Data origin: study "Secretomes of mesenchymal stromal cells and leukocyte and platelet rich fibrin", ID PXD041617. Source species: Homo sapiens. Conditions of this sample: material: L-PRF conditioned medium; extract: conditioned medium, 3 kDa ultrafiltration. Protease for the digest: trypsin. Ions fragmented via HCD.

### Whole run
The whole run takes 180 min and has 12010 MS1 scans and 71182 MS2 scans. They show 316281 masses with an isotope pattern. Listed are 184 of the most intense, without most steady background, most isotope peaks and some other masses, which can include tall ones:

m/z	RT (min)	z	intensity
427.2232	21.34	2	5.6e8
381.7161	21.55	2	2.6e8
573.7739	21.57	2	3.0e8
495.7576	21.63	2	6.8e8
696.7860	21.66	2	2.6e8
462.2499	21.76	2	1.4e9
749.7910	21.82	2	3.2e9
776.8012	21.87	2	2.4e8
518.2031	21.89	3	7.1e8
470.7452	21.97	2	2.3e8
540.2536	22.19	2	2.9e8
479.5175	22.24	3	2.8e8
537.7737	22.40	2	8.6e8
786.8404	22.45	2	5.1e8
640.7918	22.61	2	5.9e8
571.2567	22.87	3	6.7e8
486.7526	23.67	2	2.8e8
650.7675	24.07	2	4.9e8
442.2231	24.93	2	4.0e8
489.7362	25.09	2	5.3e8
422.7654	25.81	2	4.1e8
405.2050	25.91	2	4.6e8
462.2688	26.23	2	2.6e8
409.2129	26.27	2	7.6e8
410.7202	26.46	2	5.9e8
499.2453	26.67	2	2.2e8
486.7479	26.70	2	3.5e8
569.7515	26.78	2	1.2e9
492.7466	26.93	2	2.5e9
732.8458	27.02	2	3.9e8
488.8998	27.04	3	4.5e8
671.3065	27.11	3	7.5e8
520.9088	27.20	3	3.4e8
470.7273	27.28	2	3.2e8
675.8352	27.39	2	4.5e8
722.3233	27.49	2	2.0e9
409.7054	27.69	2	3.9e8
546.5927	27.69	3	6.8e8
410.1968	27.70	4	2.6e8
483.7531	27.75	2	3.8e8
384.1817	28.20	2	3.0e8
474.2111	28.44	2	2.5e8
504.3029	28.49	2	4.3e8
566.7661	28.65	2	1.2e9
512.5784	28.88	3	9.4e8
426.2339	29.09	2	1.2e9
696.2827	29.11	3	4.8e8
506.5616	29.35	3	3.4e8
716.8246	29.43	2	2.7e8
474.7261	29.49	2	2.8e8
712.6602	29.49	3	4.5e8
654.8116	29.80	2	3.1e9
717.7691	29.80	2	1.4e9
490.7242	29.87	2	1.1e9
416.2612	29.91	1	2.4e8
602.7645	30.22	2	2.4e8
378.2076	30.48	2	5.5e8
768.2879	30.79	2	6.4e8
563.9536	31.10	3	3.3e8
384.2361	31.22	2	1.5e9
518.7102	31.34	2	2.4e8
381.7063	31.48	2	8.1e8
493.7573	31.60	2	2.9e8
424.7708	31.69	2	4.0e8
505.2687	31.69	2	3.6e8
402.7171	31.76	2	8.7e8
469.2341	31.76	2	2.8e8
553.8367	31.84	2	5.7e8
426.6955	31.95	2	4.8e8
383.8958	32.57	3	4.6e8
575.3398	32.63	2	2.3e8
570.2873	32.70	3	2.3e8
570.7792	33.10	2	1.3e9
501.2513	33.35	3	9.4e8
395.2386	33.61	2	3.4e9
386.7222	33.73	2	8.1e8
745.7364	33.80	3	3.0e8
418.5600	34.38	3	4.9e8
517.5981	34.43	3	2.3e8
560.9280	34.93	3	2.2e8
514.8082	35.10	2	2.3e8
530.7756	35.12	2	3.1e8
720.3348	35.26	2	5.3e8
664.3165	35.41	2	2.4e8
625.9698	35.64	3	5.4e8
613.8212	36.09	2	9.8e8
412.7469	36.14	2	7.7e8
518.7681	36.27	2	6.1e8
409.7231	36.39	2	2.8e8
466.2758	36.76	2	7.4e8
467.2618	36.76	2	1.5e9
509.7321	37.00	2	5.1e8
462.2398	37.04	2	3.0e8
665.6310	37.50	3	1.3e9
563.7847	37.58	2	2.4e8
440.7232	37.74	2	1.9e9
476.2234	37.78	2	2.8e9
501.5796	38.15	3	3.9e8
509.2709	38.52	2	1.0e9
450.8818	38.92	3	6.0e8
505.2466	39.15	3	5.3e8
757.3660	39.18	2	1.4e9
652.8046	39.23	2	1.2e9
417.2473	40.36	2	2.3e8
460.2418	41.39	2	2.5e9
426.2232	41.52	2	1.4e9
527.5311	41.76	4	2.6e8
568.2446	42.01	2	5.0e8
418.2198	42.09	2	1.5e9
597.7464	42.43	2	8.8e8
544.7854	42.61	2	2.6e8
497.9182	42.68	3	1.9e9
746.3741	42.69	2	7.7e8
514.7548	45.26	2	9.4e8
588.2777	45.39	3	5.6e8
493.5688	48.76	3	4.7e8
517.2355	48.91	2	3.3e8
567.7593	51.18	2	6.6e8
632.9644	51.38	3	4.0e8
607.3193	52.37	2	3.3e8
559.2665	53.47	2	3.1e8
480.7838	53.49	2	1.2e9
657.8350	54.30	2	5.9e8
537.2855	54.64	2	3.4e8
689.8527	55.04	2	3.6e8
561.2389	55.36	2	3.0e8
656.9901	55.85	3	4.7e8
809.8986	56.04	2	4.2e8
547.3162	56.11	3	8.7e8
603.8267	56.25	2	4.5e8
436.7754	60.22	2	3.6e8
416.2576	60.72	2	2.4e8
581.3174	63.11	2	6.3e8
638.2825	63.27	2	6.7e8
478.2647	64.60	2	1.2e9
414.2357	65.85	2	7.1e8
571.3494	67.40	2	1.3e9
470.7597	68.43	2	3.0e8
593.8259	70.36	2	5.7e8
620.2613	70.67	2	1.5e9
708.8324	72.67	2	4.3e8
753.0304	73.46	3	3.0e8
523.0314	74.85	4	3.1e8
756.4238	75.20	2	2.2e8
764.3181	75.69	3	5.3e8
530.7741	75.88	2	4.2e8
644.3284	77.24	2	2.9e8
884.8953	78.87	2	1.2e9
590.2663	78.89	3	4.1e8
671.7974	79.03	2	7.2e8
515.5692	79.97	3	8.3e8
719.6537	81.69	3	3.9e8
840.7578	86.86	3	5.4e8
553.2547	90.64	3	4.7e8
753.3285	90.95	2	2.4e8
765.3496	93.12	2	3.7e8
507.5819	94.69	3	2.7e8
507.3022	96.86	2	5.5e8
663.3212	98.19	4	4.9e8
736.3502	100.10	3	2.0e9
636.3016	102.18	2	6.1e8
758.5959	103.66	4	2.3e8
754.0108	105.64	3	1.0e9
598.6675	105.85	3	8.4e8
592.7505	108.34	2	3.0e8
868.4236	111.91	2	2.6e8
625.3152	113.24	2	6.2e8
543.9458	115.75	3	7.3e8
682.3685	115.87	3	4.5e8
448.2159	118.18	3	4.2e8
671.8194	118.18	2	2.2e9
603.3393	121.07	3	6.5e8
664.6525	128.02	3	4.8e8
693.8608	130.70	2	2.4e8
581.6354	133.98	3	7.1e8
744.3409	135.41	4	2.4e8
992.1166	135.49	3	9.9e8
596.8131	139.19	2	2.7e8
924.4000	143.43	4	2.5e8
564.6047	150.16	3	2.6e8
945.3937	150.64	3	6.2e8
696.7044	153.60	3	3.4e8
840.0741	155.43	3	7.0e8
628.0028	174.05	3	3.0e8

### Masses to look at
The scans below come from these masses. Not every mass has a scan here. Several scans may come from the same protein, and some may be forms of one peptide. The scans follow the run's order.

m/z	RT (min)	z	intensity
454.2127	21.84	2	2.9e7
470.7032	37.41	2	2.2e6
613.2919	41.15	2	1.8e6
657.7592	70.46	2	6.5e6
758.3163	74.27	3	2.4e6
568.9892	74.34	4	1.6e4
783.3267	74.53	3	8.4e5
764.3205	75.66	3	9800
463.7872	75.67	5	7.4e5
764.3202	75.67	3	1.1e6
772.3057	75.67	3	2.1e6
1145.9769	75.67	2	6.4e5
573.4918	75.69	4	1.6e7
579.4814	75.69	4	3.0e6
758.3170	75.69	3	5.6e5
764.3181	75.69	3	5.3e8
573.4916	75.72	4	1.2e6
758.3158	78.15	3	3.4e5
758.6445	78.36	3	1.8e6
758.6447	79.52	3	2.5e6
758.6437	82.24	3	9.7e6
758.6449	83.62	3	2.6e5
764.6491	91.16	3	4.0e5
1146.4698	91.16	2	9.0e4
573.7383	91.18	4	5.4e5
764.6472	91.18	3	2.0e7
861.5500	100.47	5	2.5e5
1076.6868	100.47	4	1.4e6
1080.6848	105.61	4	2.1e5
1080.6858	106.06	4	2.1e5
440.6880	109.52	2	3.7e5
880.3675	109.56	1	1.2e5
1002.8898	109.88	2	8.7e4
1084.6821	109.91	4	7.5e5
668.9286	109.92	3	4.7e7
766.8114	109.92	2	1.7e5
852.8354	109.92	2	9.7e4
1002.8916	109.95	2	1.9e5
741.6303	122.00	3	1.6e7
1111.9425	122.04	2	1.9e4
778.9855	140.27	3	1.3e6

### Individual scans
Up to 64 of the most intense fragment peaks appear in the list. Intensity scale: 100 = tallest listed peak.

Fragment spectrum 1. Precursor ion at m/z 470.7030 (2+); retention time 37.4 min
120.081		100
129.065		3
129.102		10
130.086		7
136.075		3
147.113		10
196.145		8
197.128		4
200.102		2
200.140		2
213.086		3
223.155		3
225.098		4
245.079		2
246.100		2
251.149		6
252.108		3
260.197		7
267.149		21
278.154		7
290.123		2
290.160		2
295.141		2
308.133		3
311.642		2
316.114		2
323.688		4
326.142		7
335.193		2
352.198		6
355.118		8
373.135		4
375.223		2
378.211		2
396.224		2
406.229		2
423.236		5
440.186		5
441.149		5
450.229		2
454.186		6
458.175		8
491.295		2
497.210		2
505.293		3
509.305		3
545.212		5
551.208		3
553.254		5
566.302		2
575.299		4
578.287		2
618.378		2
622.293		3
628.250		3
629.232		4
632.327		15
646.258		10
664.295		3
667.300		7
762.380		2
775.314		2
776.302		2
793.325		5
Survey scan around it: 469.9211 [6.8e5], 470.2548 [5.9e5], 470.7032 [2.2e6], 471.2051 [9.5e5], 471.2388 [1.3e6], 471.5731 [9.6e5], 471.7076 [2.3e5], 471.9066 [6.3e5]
Peak labels: 458.175 y4; 545.212 y5; 646.258 y6; 793.325 y7; 295.141 b2; 441.149 y4-17; 628.250 y6-18; 629.232 y6-17; 775.314 y7-18; 776.302 y7-17; 267.149 a2; 225.098 int SH; 252.108 int HN; 308.133 int TSH-18; 326.142 int TSH; 440.186 int TSHN; 120.081 imm. F
Candidate peptides:
* FFTSHNGM 75%
From: Fibrinogen gamma chain (FGG, P02679), if the peptide is right

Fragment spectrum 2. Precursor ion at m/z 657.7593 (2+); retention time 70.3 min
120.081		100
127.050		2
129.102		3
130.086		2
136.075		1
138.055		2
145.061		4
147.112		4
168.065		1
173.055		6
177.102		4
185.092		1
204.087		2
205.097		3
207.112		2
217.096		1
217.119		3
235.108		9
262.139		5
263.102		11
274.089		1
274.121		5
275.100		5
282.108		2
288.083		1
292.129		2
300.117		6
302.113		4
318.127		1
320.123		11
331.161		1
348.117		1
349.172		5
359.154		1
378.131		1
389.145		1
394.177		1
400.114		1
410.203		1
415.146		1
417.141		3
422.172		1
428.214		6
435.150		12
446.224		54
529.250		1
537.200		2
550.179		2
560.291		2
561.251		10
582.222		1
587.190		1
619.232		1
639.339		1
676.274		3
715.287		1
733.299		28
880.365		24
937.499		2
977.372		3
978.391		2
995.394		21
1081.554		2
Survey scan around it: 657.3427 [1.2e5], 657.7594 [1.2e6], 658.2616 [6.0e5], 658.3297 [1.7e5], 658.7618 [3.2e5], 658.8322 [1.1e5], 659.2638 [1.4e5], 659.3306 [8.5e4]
Peak labels: 147.112 y1; 262.139 y2; 349.172 y3; 446.224 y4; 561.251 y5; 676.274 y6; 733.299 y7; 880.365 y8; 995.394 y9; 173.055 b2; 320.123 b3; 435.150 b4; 582.222 b5; 129.102 y1-18; 130.086 y1-17; 331.161 y3-18; 428.214 y4-18; 715.287 y7-18; 302.113 b3-18; 417.141 b4-18; 145.061 a2; 292.129 a3; 177.102 int GF-28; 185.092 int PS; 205.097 int GF; 235.108 int FD-28; 263.102 int FD; 282.108 int DPS-18; 288.083 int GDD; 300.117 int DPS; 415.146 int DDPS; 120.081 imm. F
Candidate peptides:
* DGFDFGDDPSDK 99%
From: Fibrinogen gamma chain (FGG, P02679)

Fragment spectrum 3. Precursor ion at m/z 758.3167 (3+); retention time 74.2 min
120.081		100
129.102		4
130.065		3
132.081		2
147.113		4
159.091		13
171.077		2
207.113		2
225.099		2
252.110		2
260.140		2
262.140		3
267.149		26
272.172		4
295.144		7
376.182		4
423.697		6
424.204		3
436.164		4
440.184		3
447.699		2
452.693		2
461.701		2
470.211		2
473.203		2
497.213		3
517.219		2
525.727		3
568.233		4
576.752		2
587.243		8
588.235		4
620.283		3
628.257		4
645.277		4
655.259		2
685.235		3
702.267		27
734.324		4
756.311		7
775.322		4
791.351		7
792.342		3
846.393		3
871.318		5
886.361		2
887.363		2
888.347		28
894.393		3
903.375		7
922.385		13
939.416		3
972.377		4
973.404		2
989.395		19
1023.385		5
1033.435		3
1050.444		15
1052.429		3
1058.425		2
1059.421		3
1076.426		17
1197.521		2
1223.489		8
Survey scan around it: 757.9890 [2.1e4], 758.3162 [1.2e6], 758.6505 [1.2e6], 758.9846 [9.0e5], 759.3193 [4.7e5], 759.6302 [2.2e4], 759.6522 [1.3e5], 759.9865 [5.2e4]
Peak labels: 147.113 y1; 262.140 y2; 376.182 y3; 473.203 y4; 587.243 y5; 702.267 y6; 888.347 y7; 989.395 y8; 1076.426 y9; 1223.489 y10; 295.144 b2; 620.283 b5; 734.324 b6; 791.351 b7; 922.385 b8; 461.701 b8^2+; 1050.444 b9; 525.727 b9^2+; 1197.521 b10; 129.102 y1-18; 685.235 y6-17; 871.318 y7-17; 436.164 y7-17^2+; 972.377 y8-17; 1058.425 y9-18; 452.693 b8-18^2+; 517.219 b9-17^2+; 267.149 a2; 894.393 a8; 225.099 int SH; 252.110 int HN; 120.081 imm. F; 159.091 imm. W; 1059.421 y9-18 iso1
Candidate peptides:
* FFTSHNGMQFSTWDND[-18.0106]NDK 85%
From: Fibrinogen gamma chain (FGG, P02679)

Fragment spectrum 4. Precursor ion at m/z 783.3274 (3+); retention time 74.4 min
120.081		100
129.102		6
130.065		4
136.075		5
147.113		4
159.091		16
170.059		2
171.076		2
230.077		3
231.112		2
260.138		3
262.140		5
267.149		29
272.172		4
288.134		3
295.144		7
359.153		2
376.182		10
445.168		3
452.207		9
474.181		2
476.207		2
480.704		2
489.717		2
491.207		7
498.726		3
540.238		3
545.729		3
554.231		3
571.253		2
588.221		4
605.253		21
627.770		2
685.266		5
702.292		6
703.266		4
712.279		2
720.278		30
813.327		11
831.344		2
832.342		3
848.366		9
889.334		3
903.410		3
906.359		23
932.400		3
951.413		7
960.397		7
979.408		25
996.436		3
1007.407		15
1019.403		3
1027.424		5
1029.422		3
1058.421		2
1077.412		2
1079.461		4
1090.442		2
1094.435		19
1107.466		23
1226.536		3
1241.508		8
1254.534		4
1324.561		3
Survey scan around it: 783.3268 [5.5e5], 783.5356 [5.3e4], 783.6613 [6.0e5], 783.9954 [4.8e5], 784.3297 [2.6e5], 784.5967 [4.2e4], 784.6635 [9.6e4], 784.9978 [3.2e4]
Compared with scan 3, this peptide measures about 75.03 Da heavier. Recurring here: scan 3's b2, y1, y2 and y3.
Peak labels: 147.113 y1; 262.140 y2; 376.182 y3; 491.207 y4; 605.253 y5; 720.278 y6; 906.359 y7; 1007.407 y8; 1094.435 y9; 1241.508 y10; 1027.424 y17^2+; 295.144 b2; 848.366 b7; 979.408 b8; 1107.466 b9; 554.231 b9^2+; 1254.534 b10; 627.770 b10^2+; 129.102 y1-18; 359.153 y3-17; 474.181 y4-17; 588.221 y5-17; 889.334 y7-17; 445.168 y7-17^2+; 1077.412 y9-17; 831.344 b7-17; 1090.442 b9-17; 545.729 b9-17^2+; 267.149 a2; 951.413 a8; 1226.536 a10; 230.077 int DN; 260.138 int TW-28; 288.134 int TW; 120.081 imm. F; 159.091 imm. W
Candidate peptides:
* FFTSH[+57.0215]NGMQFSTWDNDNDK 65%
From: Fibrinogen gamma chain (FGG, P02679), if the peptide is right

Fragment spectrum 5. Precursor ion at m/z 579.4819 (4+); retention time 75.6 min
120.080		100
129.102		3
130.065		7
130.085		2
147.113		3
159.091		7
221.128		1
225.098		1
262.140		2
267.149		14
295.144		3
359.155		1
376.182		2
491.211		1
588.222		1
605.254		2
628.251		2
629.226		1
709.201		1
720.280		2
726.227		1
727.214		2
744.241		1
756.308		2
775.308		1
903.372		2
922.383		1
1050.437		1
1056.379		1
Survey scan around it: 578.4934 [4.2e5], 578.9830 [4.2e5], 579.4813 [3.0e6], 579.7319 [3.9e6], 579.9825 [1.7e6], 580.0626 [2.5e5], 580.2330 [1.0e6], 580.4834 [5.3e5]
Relative to scan 3, the neutral mass is about 41.97 Da heavier. Recurring here: scan 3's b2, b8, b9, y1, y2 and y3. Shifted by that mass: scan 3's y6 to 744.241.
Peak labels: 147.113 y1; 262.140 y2; 376.182 y3; 491.211 y4; 605.254 y5; 744.241 y6; 295.144 b2; 922.383 b8; 1050.437 b9; 129.102 y1-18; 130.085 y1-17; 359.155 y3-17; 588.222 y5-17; 726.227 y6-18; 727.214 y6-17; 267.149 a2; 225.098 int SH; 120.080 imm. F; 159.091 imm. W
Candidate peptides:
* FFTSHNGMQFSTWDNDNDK, carrying an aluminium ion in place of three protons (+23.958 Da) at an undetermined site 90%
From: Fibrinogen gamma chain (FGG, P02679)

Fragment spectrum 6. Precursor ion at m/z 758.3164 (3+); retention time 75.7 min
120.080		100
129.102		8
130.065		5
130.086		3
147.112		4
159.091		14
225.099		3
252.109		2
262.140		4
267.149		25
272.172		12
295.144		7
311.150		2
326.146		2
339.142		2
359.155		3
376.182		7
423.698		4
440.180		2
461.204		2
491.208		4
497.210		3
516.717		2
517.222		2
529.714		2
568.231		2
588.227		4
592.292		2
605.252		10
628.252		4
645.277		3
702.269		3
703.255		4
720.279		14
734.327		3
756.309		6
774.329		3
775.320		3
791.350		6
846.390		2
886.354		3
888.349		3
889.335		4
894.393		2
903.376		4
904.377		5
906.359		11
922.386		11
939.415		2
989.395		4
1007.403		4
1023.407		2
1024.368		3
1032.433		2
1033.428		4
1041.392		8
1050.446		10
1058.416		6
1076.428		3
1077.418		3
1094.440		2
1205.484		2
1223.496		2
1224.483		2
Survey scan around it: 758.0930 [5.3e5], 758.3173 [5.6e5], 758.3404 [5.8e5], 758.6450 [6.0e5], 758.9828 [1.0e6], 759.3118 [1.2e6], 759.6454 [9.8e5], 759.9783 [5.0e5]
The same precursor as scan 3. A modification may sit on another residue here, which would move the fragments between the two sites. Shared peaks include that scan's b7, b8, b9, y1, y2, y3, y9 and y10.
Peak labels: 147.112 y1; 262.140 y2; 376.182 y3; 491.208 y4; 605.252 y5; 720.279 y6; 906.359 y7; 1007.403 y8; 1076.428 y9; 1223.496 y10; 295.144 b2; 734.327 b6; 791.350 b7; 922.386 b8; 1050.446 b9; 129.102 y1-18; 130.086 y1-17; 359.155 y3-17; 588.227 y5-17; 702.269 y6-18; 703.255 y6-17; 888.349 y7-18; 889.335 y7-17; 989.395 y8-18; 1058.416 y9-18; 529.714 y9-18^2+; 1205.484 y10-18; 904.377 b8-18; 1032.433 b9-18; 1033.428 b9-17; 516.717 b9-18^2+; 267.149 a2; 894.393 a8; 225.099 int SH; 252.109 int HN; 326.146 int TSH; 339.142 int SHN; 120.080 imm. F; 159.091 imm. W; 517.222 b9-18^2+ iso1
Candidate peptides:
* FFTSHNGMQFS[-18.0106]TWDNDNDK 60%
* FFTSHNGMQFST[-18.0106]WDNDNDK 25%
Too few site-determining ions to place the modification firmly.
From: Fibrinogen gamma chain (FGG, P02679)

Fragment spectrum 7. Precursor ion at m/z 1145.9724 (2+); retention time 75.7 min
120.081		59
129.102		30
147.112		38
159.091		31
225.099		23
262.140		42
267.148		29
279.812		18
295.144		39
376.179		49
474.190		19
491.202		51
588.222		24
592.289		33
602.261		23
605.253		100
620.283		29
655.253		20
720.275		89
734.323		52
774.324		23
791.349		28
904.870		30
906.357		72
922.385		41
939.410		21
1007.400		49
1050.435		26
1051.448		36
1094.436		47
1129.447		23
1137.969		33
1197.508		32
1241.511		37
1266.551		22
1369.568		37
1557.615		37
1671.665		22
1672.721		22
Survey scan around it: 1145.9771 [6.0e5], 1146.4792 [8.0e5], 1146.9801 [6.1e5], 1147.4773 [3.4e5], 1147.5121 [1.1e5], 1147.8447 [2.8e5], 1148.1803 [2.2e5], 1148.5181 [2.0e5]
Against scan 3, this peptide measures about 18.00 Da heavier. The peaks in common include scan 3's b6, b7, b8, b9, b10, y1, y2 and y3. Shifted by that mass: that scan's y4 to 491.202, y5 to 605.253, y6 to 720.275, y7 to 906.357, y8 to 1007.400.
Peak labels: 147.112 y1; 262.140 y2; 376.179 y3; 491.202 y4; 605.253 y5; 720.275 y6; 906.357 y7; 1007.400 y8; 1094.436 y9; 1241.511 y10; 1369.568 y11; 1557.615 y13; 1671.665 y14; 904.870 y15^2+; 295.144 b2; 620.283 b5; 734.323 b6; 791.349 b7; 922.385 b8; 1050.435 b9; 1197.508 b10; 129.102 y1-18; 474.190 y4-17; 588.222 y5-17; 602.261 b5-18; 774.324 b7-17; 1266.551 b11-18; 267.148 a2; 592.289 a5; 225.099 int SH; 120.081 imm. F; 159.091 imm. W
Candidate peptides:
* FFTSHNGMQFSTWDNDNDK 99%
From: Fibrinogen gamma chain (FGG, P02679)

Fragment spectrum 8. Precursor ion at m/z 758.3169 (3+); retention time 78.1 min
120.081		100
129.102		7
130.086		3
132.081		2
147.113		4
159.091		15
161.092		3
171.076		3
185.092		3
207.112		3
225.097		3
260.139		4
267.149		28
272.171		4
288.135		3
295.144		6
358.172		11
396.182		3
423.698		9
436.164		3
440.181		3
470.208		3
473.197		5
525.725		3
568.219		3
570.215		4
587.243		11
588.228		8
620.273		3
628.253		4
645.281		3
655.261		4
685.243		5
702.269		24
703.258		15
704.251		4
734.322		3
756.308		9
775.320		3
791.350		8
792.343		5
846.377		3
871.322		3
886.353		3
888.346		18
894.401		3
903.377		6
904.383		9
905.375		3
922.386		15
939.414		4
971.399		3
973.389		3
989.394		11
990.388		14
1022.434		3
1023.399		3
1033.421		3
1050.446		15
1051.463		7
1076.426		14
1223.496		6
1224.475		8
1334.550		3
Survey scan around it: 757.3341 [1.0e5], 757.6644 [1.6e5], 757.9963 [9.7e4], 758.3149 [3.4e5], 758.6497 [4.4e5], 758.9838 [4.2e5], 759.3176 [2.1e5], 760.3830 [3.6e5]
Same precursor as scan 3, but 4 min later. A modification may sit on another residue here, which would move the fragments between the two sites. Shared peaks include that scan's y1, y4, y5, y6, y7, y8, y9 and y10.
Peak labels: 147.113 y1; 358.172 y3; 473.197 y4; 587.243 y5; 702.269 y6; 888.346 y7; 989.394 y8; 1076.426 y9; 1223.496 y10; 295.144 b2; 734.322 b6; 791.350 b7; 396.182 b7^2+; 922.386 b8; 1050.446 b9; 525.725 b9^2+; 129.102 y1-18; 130.086 y1-17; 171.076 y3-17^2+; 570.215 y5-17; 685.243 y6-17; 871.322 y7-17; 436.164 y7-17^2+; 904.383 b8-18; 1033.421 b9-17; 267.149 a2; 225.097 int SH; 260.139 int TW-28; 288.135 int TW; 120.081 imm. F; 159.091 imm. W
Candidate peptides:
* FFTSHNGMQFSTWDNDND[-18.0106]K 80%
* FFTSHNGMQFSTWDND[-18.0106]NDK 5%
Too few site-determining ions to place the modification firmly.
From: Fibrinogen gamma chain (FGG, P02679)

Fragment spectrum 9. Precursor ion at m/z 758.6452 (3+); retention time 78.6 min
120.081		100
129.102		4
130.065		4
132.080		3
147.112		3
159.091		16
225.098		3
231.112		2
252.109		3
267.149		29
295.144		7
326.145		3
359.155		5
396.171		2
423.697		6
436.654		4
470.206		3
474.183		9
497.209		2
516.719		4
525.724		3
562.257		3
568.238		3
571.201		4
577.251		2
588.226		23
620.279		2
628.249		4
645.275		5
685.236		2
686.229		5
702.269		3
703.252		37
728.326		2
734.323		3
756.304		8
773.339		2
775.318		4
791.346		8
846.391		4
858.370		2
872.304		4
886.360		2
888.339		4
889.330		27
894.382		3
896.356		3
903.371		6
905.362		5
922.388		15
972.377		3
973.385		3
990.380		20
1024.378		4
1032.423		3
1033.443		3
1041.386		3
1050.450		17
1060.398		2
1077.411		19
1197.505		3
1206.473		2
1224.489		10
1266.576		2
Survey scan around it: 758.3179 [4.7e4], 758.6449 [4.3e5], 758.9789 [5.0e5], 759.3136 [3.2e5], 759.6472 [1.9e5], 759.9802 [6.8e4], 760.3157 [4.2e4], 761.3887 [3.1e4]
Compared with scan 7, the neutral mass is about 17.02 Da lighter. Shared peaks include scan 7's b2, b5, b6, b7, b8, b9, b10 and y1. Moved by the same mass: scan 7's y3 to 359.155, y4 to 474.183, y5 to 588.226, y6 to 703.252, y7 to 889.330.
Peak labels: 147.112 y1; 359.155 y3; 474.183 y4; 588.226 y5; 703.252 y6; 889.330 y7; 990.380 y8; 1077.411 y9; 1224.489 y10; 896.356 y15^2+; 295.144 b2; 620.279 b5; 734.323 b6; 791.346 b7; 396.171 b7^2+; 922.388 b8; 1050.450 b9; 525.724 b9^2+; 1197.505 b10; 129.102 y1-18; 571.201 y5-17; 685.236 y6-18; 686.229 y6-17; 872.304 y7-17; 436.654 y7-17^2+; 972.377 y8-18; 1206.473 y10-18; 773.339 b7-18; 905.362 b8-17; 1032.423 b9-18; 516.719 b9-18^2+; 267.149 a2; 225.098 int SH; 252.109 int HN; 326.145 int TSH; 120.081 imm. F; 159.091 imm. W; 973.385 y8-18 iso1
Candidate peptides:
* FFTSHNGMQFSTWDNDN[-17.0265]DK 70%
From: Fibrinogen gamma chain (FGG, P02679), if the peptide is right

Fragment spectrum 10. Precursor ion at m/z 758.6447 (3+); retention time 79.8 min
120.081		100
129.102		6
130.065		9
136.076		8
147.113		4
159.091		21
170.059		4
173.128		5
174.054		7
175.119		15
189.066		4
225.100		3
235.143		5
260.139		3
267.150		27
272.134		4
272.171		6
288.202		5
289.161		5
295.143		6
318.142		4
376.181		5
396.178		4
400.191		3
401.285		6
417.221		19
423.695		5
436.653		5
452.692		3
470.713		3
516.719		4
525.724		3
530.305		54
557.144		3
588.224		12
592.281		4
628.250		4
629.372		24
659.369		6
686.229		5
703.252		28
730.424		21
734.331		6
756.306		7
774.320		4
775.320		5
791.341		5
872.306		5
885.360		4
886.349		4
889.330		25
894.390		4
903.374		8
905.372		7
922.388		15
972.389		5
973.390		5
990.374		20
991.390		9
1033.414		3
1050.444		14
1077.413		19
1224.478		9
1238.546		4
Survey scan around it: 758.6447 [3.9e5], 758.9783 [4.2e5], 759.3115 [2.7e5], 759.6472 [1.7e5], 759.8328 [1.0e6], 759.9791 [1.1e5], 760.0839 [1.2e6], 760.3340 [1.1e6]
Compared with scan 7, the neutral mass is about 17.02 Da lighter. Shared peaks include scan 7's b2, b6, b7, b8, b9, y1 and y3. Shifted by that mass: scan 7's y5 to 588.224, y6 to 703.252, y7 to 889.330, y8 to 990.374, y9 to 1077.413.
Peak labels: 147.113 y1; 376.181 y3; 588.224 y5; 703.252 y6; 889.330 y7; 990.374 y8; 1077.413 y9; 1224.478 y10; 295.143 b2; 734.331 b6; 791.341 b7; 396.178 b7^2+; 922.388 b8; 1050.444 b9; 525.724 b9^2+; 129.102 y1-18; 686.229 y6-17; 872.306 y7-17; 436.653 y7-17^2+; 774.320 b7-17; 452.692 b8-18^2+; 1033.414 b9-17; 516.719 b9-18^2+; 267.150 a2; 894.390 a8; 120.081 imm. F; 159.091 imm. W
Candidate peptides:
* FFTSHNGMQFSTWDN[-17.0265]DNDK 70%
From: Fibrinogen gamma chain (FGG, P02679), if the peptide is right

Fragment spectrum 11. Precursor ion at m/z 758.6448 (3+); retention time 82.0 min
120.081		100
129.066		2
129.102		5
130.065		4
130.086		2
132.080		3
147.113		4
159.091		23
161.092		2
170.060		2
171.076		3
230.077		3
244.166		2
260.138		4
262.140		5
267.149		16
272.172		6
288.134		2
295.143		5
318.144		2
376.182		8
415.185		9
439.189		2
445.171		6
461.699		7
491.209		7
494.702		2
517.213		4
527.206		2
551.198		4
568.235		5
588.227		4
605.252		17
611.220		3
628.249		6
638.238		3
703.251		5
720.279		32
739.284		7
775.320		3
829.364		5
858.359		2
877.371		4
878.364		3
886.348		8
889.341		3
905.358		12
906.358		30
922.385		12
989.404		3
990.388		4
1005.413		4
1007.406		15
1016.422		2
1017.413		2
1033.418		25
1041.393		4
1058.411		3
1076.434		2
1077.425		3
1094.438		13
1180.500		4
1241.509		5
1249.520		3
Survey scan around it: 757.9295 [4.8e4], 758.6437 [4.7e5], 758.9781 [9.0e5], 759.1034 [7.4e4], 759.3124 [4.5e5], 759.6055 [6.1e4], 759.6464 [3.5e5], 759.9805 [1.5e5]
Peak labels: no ion series assigned
Candidate peptides: not identified

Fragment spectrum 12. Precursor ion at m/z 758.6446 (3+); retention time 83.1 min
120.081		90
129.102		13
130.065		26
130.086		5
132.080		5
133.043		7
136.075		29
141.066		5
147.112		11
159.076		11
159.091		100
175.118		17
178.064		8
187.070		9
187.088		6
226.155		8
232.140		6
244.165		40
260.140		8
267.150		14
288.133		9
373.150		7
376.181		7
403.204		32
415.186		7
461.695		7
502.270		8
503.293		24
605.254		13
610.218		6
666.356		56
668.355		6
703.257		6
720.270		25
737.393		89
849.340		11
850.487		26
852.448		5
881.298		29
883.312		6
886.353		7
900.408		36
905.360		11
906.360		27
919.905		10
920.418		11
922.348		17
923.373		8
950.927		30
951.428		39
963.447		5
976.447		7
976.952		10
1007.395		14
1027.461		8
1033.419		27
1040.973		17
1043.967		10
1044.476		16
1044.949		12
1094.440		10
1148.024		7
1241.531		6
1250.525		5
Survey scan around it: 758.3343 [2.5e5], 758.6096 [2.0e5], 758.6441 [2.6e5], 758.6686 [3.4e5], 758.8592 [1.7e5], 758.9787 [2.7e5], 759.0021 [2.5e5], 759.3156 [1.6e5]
Peak labels: 147.112 y1; 376.181 y3; 605.254 y5; 720.270 y6; 906.360 y7; 1007.395 y8; 1094.440 y9; 905.360 b8; 1033.419 b9; 129.102 y1-18; 130.086 y1-17; 703.257 y6-17; 267.150 a2; 120.081 imm. F; 159.091 imm. W
Candidate peptides:
* FFTSHN[-17.0265]GMQFSTWDNDNDK 45%
* FFTSHNGMQ[-17.0265]FSTWDNDNDK 20%
Too few site-determining ions to place the modification firmly.
From: Fibrinogen gamma chain (FGG, P02679), if the peptide is right

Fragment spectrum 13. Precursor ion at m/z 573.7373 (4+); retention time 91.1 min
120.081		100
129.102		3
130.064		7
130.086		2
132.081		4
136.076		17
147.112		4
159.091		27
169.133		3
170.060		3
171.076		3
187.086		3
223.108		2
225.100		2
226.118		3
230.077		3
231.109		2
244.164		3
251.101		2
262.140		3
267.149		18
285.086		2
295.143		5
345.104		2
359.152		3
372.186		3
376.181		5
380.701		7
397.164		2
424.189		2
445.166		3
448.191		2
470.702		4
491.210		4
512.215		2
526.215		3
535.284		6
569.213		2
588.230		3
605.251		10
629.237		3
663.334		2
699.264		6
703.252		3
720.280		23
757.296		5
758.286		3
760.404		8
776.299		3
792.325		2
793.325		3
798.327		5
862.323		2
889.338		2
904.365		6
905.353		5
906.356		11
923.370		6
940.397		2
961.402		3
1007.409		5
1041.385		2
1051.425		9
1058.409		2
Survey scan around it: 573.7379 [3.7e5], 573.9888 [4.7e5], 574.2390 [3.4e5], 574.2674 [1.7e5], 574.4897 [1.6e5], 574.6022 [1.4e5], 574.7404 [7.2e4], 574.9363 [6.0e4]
Against scan 7, the neutral mass is about 0.99 Da heavier. Recurring here: scan 7's y1, y2, y3, y4, y5, y6, y7 and y8. Shifted by that mass, divided by the ion's charge: scan 7's b7 to 792.325, b8 to 923.370, b9 to 1051.425, y15^2+ to 905.353.
Peak labels: 147.112 y1; 262.140 y2; 376.181 y3; 491.210 y4; 605.251 y5; 720.280 y6; 906.356 y7; 1007.409 y8; 905.353 y15^2+; 295.143 b2; 792.325 b7; 923.370 b8; 1051.425 b9; 526.215 b9^2+; 129.102 y1-18; 130.086 y1-17; 359.152 y3-17; 588.230 y5-17; 703.252 y6-17; 889.338 y7-17; 445.166 y7-17^2+; 267.149 a2; 225.100 int SH; 230.077 int DN; 345.104 int DND; 120.081 imm. F; 159.091 imm. W
Candidate peptides:
* FFTSHN[+0.9840]GMQFSTWDNDNDK 95%
From: Fibrinogen gamma chain (FGG, P02679)

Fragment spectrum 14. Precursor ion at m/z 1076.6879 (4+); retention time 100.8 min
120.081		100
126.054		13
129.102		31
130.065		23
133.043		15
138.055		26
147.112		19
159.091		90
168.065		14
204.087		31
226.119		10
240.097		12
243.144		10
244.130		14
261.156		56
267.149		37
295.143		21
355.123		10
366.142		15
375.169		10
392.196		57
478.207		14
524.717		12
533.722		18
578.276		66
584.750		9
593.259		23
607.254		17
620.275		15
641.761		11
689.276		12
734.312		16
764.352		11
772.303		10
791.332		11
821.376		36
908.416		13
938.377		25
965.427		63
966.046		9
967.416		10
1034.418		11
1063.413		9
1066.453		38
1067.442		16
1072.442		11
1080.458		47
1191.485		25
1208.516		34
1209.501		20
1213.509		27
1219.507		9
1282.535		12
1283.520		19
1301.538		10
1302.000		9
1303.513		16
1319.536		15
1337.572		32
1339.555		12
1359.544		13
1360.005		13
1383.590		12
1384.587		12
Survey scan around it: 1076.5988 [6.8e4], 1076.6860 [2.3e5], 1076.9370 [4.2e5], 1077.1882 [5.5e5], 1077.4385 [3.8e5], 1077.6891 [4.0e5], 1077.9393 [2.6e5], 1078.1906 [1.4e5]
Relative to scan 7, this peptide measures about 2012.79 Da heavier. Recurring here: that scan's b2, b5, b6, b7 and y1.
Peak labels: 147.112 y1; 261.156 y2; 392.196 y3; 578.276 y4; 764.352 y5; 821.376 y6; 908.416 y7; 965.427 y8; 1080.458 y9; 1208.516 y10; 1337.572 y11; 1072.442 y18^2+; 1301.538 y22^2+; 1303.513 y33^3+; 295.143 b2; 620.275 b5; 734.312 b6; 791.332 b7; 938.377 b8; 1066.453 b9; 533.722 b9^2+; 1213.509 b10; 607.254 b10^2+; 966.046 b24^3+; 129.102 y1-18; 243.144 y2-18; 244.130 y2-17; 375.169 y3-17; 1063.413 y9-17; 1191.485 y10-17; 1319.536 y11-18; 524.717 b9-18^2+; 1282.535 b11-18; 1283.520 b11-17; 641.761 b11-18^2+; 1383.590 b12-18; 1384.587 b12-17; 1209.501 b20-18^2+; 1359.544 b23-18^2+; 267.149 a2; 120.081 imm. F; 133.043 imm. C(cam); 159.091 imm. W
Candidate peptides:
* FFTSHNGM[+15.9949]QFSTWDNDNDKFEGNC[+57.0215]AEQDGSGWWMNK 99%
From: Fibrinogen gamma chain (FGG, P02679)

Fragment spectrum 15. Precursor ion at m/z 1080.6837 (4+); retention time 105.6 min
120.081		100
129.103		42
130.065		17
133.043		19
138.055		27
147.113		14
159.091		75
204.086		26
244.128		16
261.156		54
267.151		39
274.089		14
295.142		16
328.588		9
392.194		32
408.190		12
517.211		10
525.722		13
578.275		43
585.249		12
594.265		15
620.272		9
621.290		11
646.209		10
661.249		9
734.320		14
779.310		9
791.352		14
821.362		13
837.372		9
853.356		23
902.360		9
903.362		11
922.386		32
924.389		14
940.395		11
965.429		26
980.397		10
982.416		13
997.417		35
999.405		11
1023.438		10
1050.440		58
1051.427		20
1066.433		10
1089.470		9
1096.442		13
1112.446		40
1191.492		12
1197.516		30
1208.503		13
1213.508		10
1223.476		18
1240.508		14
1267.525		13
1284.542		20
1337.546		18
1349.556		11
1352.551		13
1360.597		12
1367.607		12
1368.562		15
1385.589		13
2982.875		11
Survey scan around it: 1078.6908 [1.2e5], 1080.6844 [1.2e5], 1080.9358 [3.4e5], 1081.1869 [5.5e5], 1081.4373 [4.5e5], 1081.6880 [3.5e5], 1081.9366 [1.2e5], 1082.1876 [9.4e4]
Against scan 14, this peptide measures about 15.98 Da heavier. Recurring here: scan 14's b2, b5, b6, y1, y2, y3 and y4.
Peak labels: 147.113 y1; 261.156 y2; 392.194 y3; 578.275 y4; 853.356 y6; 940.395 y7; 997.417 y8; 1112.446 y9; 1240.508 y10; 295.142 b2; 620.272 b5; 734.320 b6; 791.352 b7; 922.386 b8; 1050.440 b9; 525.722 b9^2+; 1197.516 b10; 1284.542 b11; 1385.589 b12; 129.103 y1-18; 244.128 y2-17; 779.310 y5-17; 980.397 y8-17; 1223.476 y10-17; 517.211 b9-17^2+; 1267.525 b11-17; 1368.562 b12-17; 267.151 a2; 120.081 imm. F; 133.043 imm. C(cam); 159.091 imm. W
Candidate peptides:
* FFTSHNGMQFSTWDNDNDKFEGNC[+57.0215]AEQDGSGW[+31.9898]WMNK 85%
From: Fibrinogen gamma chain (FGG, P02679)

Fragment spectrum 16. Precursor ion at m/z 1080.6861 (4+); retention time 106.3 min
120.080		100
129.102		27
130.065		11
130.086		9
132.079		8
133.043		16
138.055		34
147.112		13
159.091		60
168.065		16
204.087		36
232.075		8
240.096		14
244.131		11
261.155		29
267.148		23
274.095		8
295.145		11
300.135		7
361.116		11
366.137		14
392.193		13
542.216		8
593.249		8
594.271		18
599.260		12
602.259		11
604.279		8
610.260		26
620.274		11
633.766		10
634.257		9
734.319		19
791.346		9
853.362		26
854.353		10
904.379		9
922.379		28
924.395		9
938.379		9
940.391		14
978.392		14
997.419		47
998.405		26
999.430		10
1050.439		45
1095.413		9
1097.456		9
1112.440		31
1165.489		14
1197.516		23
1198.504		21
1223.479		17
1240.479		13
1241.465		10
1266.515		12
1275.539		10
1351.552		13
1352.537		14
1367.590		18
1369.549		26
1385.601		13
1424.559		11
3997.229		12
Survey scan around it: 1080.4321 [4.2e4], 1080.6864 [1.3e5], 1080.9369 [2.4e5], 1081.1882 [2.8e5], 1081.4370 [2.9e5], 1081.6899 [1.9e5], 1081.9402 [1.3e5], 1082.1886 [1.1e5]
Peak labels: 147.112 y1; 261.155 y2; 392.193 y3; 610.260 y4; 853.362 y6; 940.391 y7; 997.419 y8; 1112.440 y9; 1369.549 y11; 295.145 b2; 620.274 b5; 734.319 b6; 791.346 b7; 922.379 b8; 1050.439 b9; 1197.516 b10; 599.260 b10^2+; 1385.601 b12; 129.102 y1-18; 130.086 y1-17; 244.131 y2-17; 593.249 y4-17; 1095.413 y9-17; 1223.479 y10-17; 1351.552 y11-18; 1352.537 y11-17; 904.379 b8-18; 1266.515 b11-18; 633.766 b11-18^2+; 634.257 b11-17^2+; 1367.590 b12-18; 267.148 a2; 232.075 int C[+57.0215]A; 361.116 int C[+57.0215]AE; 120.080 imm. F; 133.043 imm. C(cam); 159.091 imm. W
Candidate peptides:
* FFTSHNGMQFSTWDNDNDKFEGNC[+57.0215]AEQDGSGWW[+31.9898]MNK 40%
From: Fibrinogen gamma chain (FGG, P02679), if the peptide is right

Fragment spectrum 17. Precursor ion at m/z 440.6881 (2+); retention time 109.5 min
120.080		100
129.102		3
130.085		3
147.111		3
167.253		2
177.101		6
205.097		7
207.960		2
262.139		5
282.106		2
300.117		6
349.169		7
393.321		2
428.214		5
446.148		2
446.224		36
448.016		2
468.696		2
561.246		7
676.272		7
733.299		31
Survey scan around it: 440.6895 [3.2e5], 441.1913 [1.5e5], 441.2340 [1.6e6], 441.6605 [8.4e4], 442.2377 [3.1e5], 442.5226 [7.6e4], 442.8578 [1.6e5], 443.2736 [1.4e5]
Compared with scan 2, the neutral mass is about 434.14 Da lighter. Recurring here: scan 2's y1, y2, y3, y4, y5, y6 and y7.
Peak labels: 147.111 y1; 262.139 y2; 349.169 y3; 446.224 y4; 561.246 y5; 676.272 y6; 733.299 y7; 205.097 b2; 129.102 y1-18; 130.085 y1-17; 428.214 y4-18; 177.101 a2; 282.106 int DPS-18; 300.117 int DPS; 120.080 imm. F
Candidate peptides:
* FGDDPSDK 99%
From: Fibrinogen gamma chain (FGG, P02679)

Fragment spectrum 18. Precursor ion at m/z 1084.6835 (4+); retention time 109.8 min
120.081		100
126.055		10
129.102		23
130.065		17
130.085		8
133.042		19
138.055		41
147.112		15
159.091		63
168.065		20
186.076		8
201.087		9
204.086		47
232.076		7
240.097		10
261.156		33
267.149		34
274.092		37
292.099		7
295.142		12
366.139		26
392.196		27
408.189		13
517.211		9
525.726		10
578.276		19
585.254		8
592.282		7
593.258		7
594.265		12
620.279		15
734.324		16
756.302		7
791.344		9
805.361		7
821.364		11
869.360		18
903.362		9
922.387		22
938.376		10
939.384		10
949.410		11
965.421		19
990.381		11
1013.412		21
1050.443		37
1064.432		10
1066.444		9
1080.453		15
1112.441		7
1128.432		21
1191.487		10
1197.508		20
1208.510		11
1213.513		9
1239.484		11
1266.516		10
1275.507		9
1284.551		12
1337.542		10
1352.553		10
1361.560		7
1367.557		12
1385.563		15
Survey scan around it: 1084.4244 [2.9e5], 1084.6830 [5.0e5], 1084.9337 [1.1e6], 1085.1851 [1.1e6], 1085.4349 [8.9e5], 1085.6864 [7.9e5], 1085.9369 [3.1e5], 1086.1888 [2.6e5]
Peak labels: 147.112 y1; 261.156 y2; 408.189 y3; 594.265 y4; 869.360 y6; 1013.412 y8; 1128.432 y9; 1239.484 y31^3+; 295.142 b2; 620.279 b5; 734.324 b6; 791.344 b7; 922.387 b8; 1050.443 b9; 525.726 b9^2+; 1197.508 b10; 1284.551 b11; 129.102 y1-18; 130.085 y1-17; 805.361 y6-64; 938.376 y7-18; 949.410 y8-64; 517.211 b9-17^2+; 1266.516 b11-18; 267.149 a2; 592.282 a5; 201.087 int AE; 232.076 int C[+57.0215]A; 120.081 imm. F; 133.042 imm. C(cam); 159.091 imm. W; 939.384 y7-18 iso1
Candidate peptides:
* FFTSHNGMQFSTWDNDNDKFEGNC[+57.0215]AEQDGSGW[+31.9898]WM[+15.9949]NK 20%
* FFTSHNGMQFSTWDNDNDKFEGNC[+57.0215]AEQDGSGW[+31.9898]W[+15.9949]MNK 15%
Too few site-determining ions to place the modification firmly.
From: Fibrinogen gamma chain (FGG, P02679), if the peptide is right

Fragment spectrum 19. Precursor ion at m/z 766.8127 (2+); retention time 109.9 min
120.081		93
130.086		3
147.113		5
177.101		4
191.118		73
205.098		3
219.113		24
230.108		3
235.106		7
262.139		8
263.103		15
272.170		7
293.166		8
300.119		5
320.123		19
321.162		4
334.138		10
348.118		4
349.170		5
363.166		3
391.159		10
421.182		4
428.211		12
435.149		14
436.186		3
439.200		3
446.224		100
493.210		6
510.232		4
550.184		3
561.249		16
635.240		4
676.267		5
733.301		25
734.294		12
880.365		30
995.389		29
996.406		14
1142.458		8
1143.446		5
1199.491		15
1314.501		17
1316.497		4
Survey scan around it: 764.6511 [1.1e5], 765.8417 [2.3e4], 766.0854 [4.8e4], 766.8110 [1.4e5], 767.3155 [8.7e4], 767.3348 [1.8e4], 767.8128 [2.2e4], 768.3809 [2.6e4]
Relative to scan 2, this peptide measures about 218.11 Da heavier. Shared peaks include scan 2's y2, y3, y4, y5, y6, y7, y8 and y9. Moved by the same mass: scan 2's b2 to 391.159 (b4 here).
Peak labels: 147.113 y1; 262.139 y2; 349.170 y3; 446.224 y4; 561.249 y5; 676.267 y6; 733.301 y7; 880.365 y8; 995.389 y9; 1142.458 y10; 1199.491 y11; 1314.501 y12; 219.113 b2; 334.138 b3; 391.159 b4; 130.086 y1-17; 428.211 y4-18; 635.240 b6-18; 191.118 a2; 363.166 a4; 177.101 int GF-28; 205.098 int GF; 235.106 int FD-28; 263.103 int FD; 300.119 int DPS; 320.123 int FDG; 435.149 int DGFD; 120.081 imm. F
Candidate peptides:
* AFDGFDFGDDPSDK 99%
From: Fibrinogen gamma chain (FGG, P02679)

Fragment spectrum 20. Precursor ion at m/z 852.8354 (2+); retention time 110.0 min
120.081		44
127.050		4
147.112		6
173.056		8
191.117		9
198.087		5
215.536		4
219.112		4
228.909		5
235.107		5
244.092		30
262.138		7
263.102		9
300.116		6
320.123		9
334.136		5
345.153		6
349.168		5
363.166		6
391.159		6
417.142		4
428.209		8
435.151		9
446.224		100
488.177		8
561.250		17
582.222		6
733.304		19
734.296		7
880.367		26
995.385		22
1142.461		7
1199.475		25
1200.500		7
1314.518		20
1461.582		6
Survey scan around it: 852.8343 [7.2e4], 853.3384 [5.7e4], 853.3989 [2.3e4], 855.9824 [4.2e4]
Relative to scan 19, the neutral mass is about 172.05 Da heavier. The two peak together, so the shorter may have broken off the longer in the ion source. Recurring here: scan 19's y4, y5, y7, y8, y9, y10, y11 and y12. Shifted by that mass: scan 19's b2 to 391.159 (b4 here).
Peak labels: 147.112 y1; 262.138 y2; 349.168 y3; 446.224 y4; 561.250 y5; 733.304 y7; 880.367 y8; 995.385 y9; 1142.461 y10; 1199.475 y11; 1314.518 y12; 1461.582 y13; 173.056 b2; 244.092 b3; 391.159 b4; 428.209 y4-18; 488.177 b5-18; 363.166 a4; 191.117 int AF-28; 219.112 int AF; 235.107 int FD-28; 263.102 int FD; 300.116 int DPS; 320.123 int FDG; 334.136 int DAF; 435.151 int DGFD; 120.081 imm. F
Candidate peptides:
* GDAFDGFDFGDDPSDK 99%
From: Fibrinogen gamma chain (FGG, P02679)

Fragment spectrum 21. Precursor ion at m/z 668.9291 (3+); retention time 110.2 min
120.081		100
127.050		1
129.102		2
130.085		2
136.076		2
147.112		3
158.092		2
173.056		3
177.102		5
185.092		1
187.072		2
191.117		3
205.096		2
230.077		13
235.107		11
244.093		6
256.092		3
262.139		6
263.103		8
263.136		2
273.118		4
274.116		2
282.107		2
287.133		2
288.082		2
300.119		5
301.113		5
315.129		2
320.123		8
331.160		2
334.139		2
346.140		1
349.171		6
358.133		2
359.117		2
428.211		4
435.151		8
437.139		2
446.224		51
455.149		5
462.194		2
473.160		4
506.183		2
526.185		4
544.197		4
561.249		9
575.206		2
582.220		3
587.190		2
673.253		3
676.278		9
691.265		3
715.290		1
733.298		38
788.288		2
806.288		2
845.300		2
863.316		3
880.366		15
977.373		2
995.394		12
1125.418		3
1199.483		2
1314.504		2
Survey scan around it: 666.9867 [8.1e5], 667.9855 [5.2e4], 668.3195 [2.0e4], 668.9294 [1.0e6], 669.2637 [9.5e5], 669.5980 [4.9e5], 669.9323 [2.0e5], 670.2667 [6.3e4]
Against scan 20, the neutral mass is about 300.11 Da heavier. The two peak together, so the shorter may have broken off the longer in the ion source. The peaks in common include scan 20's y3, y4, y5, y7, y8, y9, y11 and y12. Moved by the same mass: scan 20's b2 to 473.160 (b6 here), b3 to 544.197 (b7 here), b4 to 691.265 (b8 here).
Peak labels: 147.112 y1; 262.139 y2; 349.171 y3; 446.224 y4; 561.249 y5; 676.278 y6; 733.298 y7; 880.366 y8; 995.394 y9; 1199.483 y11; 1314.504 y12; 230.077 b3; 301.113 b4; 358.133 b5; 473.160 b6; 544.197 b7; 691.265 b8; 806.288 b9; 863.316 b10; 1125.418 b12; 129.102 y1-18; 130.085 y1-17; 331.160 y3-18; 428.211 y4-18; 715.290 y7-18; 977.373 y9-18; 455.149 b6-18; 526.185 b7-18; 673.253 b8-18; 788.288 b9-18; 845.300 b10-18; 273.118 a4; 173.056 int GD; 177.102 int GF-28; 185.092 int PS; 187.072 int DA; 205.096 int GF; 235.107 int FD-28; 244.093 int GDA; 263.103 int FD; 282.107 int DPS-18; 288.082 int GDD; 300.119 int DPS; 315.129 int AGDA; 320.123 int FDG; 334.139 int DAF; 359.117 int DAGD; 435.151 int DGFD; 120.081 imm. F
Candidate peptides:
* GGDAGDAFDGFDFGDDPSDK 99%
From: Fibrinogen gamma chain (FGG, P02679)

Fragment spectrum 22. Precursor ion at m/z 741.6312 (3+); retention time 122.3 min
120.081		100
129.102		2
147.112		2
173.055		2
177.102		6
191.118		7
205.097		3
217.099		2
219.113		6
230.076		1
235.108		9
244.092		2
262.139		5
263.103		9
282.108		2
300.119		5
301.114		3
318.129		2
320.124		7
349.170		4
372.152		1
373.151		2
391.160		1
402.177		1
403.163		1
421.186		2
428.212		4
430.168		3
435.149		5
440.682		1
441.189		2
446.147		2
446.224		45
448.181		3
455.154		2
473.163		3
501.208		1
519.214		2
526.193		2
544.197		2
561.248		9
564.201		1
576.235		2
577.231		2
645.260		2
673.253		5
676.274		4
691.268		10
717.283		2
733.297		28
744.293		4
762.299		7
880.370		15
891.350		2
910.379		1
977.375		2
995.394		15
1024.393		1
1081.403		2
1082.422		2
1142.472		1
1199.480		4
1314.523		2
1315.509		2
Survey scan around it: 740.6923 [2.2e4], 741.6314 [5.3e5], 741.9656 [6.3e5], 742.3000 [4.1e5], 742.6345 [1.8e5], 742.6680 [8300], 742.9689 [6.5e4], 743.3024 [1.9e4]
Relative to scan 21, the neutral mass is about 218.11 Da heavier. Recurring here: scan 21's y4, y5, y6, y7, y8, y9, y11 and y12. Shifted by that mass: that scan's b3 to 448.181 (b5 here), b4 to 519.214 (b6 here), b5 to 576.235 (b7 here), b6 to 691.268 (b8 here), b7 to 762.299 (b9 here).
Peak labels: 147.112 y1; 262.139 y2; 349.170 y3; 446.224 y4; 561.248 y5; 676.274 y6; 733.297 y7; 880.370 y8; 440.682 y8^2+; 995.394 y9; 1142.472 y10; 1199.480 y11; 1314.523 y12; 219.113 b2; 448.181 b5; 519.214 b6; 576.235 b7; 691.268 b8; 762.299 b9; 1024.393 b11; 1081.403 b12; 129.102 y1-18; 428.212 y4-18; 977.375 y9-18; 430.168 b5-18; 501.208 b6-18; 673.253 b8-18; 744.293 b9-18; 891.350 b10-18; 191.118 a2; 173.055 int GD; 177.102 int GF-28; 205.097 int GF; 230.076 int GGD; 235.108 int FD-28; 244.092 int GDA; 263.103 int FD; 282.108 int DPS-18; 300.119 int DPS; 301.114 int AGGD; 320.124 int FDG; 391.160 int GDAF; 435.149 int DGFD; 120.081 imm. F
Candidate peptides:
* FAGGDAGDAFDGFDFGDDPSDK 98%
From: Fibrinogen gamma chain (FGG, P02679)

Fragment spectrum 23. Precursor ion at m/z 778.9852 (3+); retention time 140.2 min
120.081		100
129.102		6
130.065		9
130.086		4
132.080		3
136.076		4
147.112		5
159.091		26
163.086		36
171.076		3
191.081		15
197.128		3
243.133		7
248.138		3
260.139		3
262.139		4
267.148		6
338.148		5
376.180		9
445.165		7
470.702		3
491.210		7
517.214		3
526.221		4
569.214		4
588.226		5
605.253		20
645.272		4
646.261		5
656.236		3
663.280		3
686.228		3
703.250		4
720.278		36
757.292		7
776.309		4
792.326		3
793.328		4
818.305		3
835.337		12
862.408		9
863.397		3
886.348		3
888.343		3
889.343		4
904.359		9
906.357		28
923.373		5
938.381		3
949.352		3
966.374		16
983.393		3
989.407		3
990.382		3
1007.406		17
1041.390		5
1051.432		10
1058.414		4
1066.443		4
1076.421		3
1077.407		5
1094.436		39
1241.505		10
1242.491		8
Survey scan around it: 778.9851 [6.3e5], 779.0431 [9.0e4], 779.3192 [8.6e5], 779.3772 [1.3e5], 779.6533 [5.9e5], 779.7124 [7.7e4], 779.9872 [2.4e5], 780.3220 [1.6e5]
Relative to scan 7, the neutral mass is about 44.00 Da heavier. Shared peaks include scan 7's y1, y2, y3, y4, y5, y6, y7 and y8. Moved by the same mass: that scan's b7 to 835.337, b8 to 966.374, b9 to 1094.436, b10 to 1241.505.
Peak labels: 147.112 y1; 262.139 y2; 376.180 y3; 491.210 y4; 605.253 y5; 720.278 y6; 906.357 y7; 1007.406 y8; 835.337 b7; 966.374 b8; 1094.436 b9; 1241.505 b10; 129.102 y1-18; 130.086 y1-17; 588.226 y5-17; 703.250 y6-17; 888.343 y7-18; 445.165 y7-17^2+; 990.382 y8-17; 904.359 y15-17^2+; 646.261 b5-18; 818.305 b7-17; 949.352 b8-17; 1076.421 b9-18; 1077.407 b9-17; 267.148 a2; 938.381 a8; 1066.443 a9; 120.081 imm. F; 159.091 imm. W
Candidate peptides:
* FFT[+27.9949]SH[+15.9949]NGMQFSTWDNDNDK 85%
From: Fibrinogen gamma chain (FGG, P02679)

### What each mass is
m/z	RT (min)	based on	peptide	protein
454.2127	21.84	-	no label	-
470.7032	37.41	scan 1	FFTSHNGM (uncertain)	FGG, if the peptide is right
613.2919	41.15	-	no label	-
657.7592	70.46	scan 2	DGFDFGDDPSDK	FGG
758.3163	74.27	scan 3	FFTSHNGMQFSTWDND[-18.0106]NDK	FGG
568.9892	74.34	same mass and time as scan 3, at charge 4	FFTSHNGMQFSTWDND[-18.0106]NDK	FGG
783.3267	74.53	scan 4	FFTSH[+57.0215]NGMQFSTWDNDNDK (uncertain)	FGG, if the peptide is right
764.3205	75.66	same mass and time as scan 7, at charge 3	FFTSHNGMQFSTWDNDNDK	FGG
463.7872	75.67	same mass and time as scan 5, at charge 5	FFTSHNGMQFSTWDNDNDK with an aluminium ion in place of three protons (+23.958 Da); the site is not settled	FGG
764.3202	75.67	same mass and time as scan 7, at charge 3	FFTSHNGMQFSTWDNDNDK	FGG
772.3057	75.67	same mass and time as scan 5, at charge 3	FFTSHNGMQFSTWDNDNDK + an aluminium ion in place of three protons (+23.958 Da) (site open)	FGG
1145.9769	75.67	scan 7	FFTSHNGMQFSTWDNDNDK	FGG
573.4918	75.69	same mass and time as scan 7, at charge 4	FFTSHNGMQFSTWDNDNDK	FGG
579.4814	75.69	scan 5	FFTSHNGMQFSTWDNDNDK with an aluminium ion in place of three protons (+23.958 Da); the site is not settled	FGG
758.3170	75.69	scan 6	FFTSHNGMQFS[-18.0106]TWDNDNDK (site uncertain)	FGG
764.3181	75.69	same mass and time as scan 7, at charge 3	FFTSHNGMQFSTWDNDNDK	FGG
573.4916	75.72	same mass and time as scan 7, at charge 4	FFTSHNGMQFSTWDNDNDK	FGG
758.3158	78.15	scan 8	FFTSHNGMQFSTWDNDND[-18.0106]K (site uncertain)	FGG
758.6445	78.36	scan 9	FFTSHNGMQFSTWDNDN[-17.0265]DK (uncertain)	FGG, if the peptide is right
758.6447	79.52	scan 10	FFTSHNGMQFSTWDN[-17.0265]DNDK (uncertain)	FGG, if the peptide is right
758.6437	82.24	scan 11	no label	-
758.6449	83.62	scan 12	FFTSHN[-17.0265]GMQFSTWDNDNDK (only a guess)	FGG, if the peptide is right
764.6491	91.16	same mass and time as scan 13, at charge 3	FFTSHN[+0.9840]GMQFSTWDNDNDK	FGG
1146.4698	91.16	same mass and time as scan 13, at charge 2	FFTSHN[+0.9840]GMQFSTWDNDNDK	FGG
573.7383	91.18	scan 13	FFTSHN[+0.9840]GMQFSTWDNDNDK	FGG
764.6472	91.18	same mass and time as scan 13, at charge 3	FFTSHN[+0.9840]GMQFSTWDNDNDK	FGG
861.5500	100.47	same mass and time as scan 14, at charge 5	FFTSHNGM[+15.9949]QFSTWDNDNDKFEGNC[+57.0215]AEQDGSGWWMNK	FGG
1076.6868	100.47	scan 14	FFTSHNGM[+15.9949]QFSTWDNDNDKFEGNC[+57.0215]AEQDGSGWWMNK	FGG
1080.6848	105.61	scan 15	FFTSHNGMQFSTWDNDNDKFEGNC[+57.0215]AEQDGSGW[+31.9898]WMNK	FGG
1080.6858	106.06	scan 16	FFTSHNGMQFSTWDNDNDKFEGNC[+57.0215]AEQDGSGWW[+31.9898]MNK (only a guess)	FGG, if the peptide is right
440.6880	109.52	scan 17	FGDDPSDK	FGG
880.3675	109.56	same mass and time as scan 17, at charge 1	FGDDPSDK	FGG
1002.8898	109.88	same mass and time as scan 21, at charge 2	GGDAGDAFDGFDFGDDPSDK	FGG
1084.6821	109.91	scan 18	FFTSHNGMQFSTWDNDNDKFEGNC[+57.0215]AEQDGSGW[+31.9898]WM[+15.9949]NK (only a guess)	FGG, if the peptide is right
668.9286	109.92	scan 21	GGDAGDAFDGFDFGDDPSDK	FGG
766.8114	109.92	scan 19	AFDGFDFGDDPSDK	FGG
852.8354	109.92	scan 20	GDAFDGFDFGDDPSDK	FGG
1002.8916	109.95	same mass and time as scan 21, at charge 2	GGDAGDAFDGFDFGDDPSDK	FGG
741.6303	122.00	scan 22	FAGGDAGDAFDGFDFGDDPSDK	FGG
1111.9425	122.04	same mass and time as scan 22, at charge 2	FAGGDAGDAFDGFDFGDDPSDK	FGG
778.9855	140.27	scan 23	FFT[+27.9949]SH[+15.9949]NGMQFSTWDNDNDK	FGG

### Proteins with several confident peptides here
- Scans 2, 3, 5, 6, 7, 8, 13, 14, 15, 17, 19, 20, 21, 22 and 23: 8 peptides of Fibrinogen gamma chain (FGG, P02679). These scans cover residues 307-364 of its 453 residues. Scans 1, 4, 9, 10, 12, 16 and 18 may belong here too.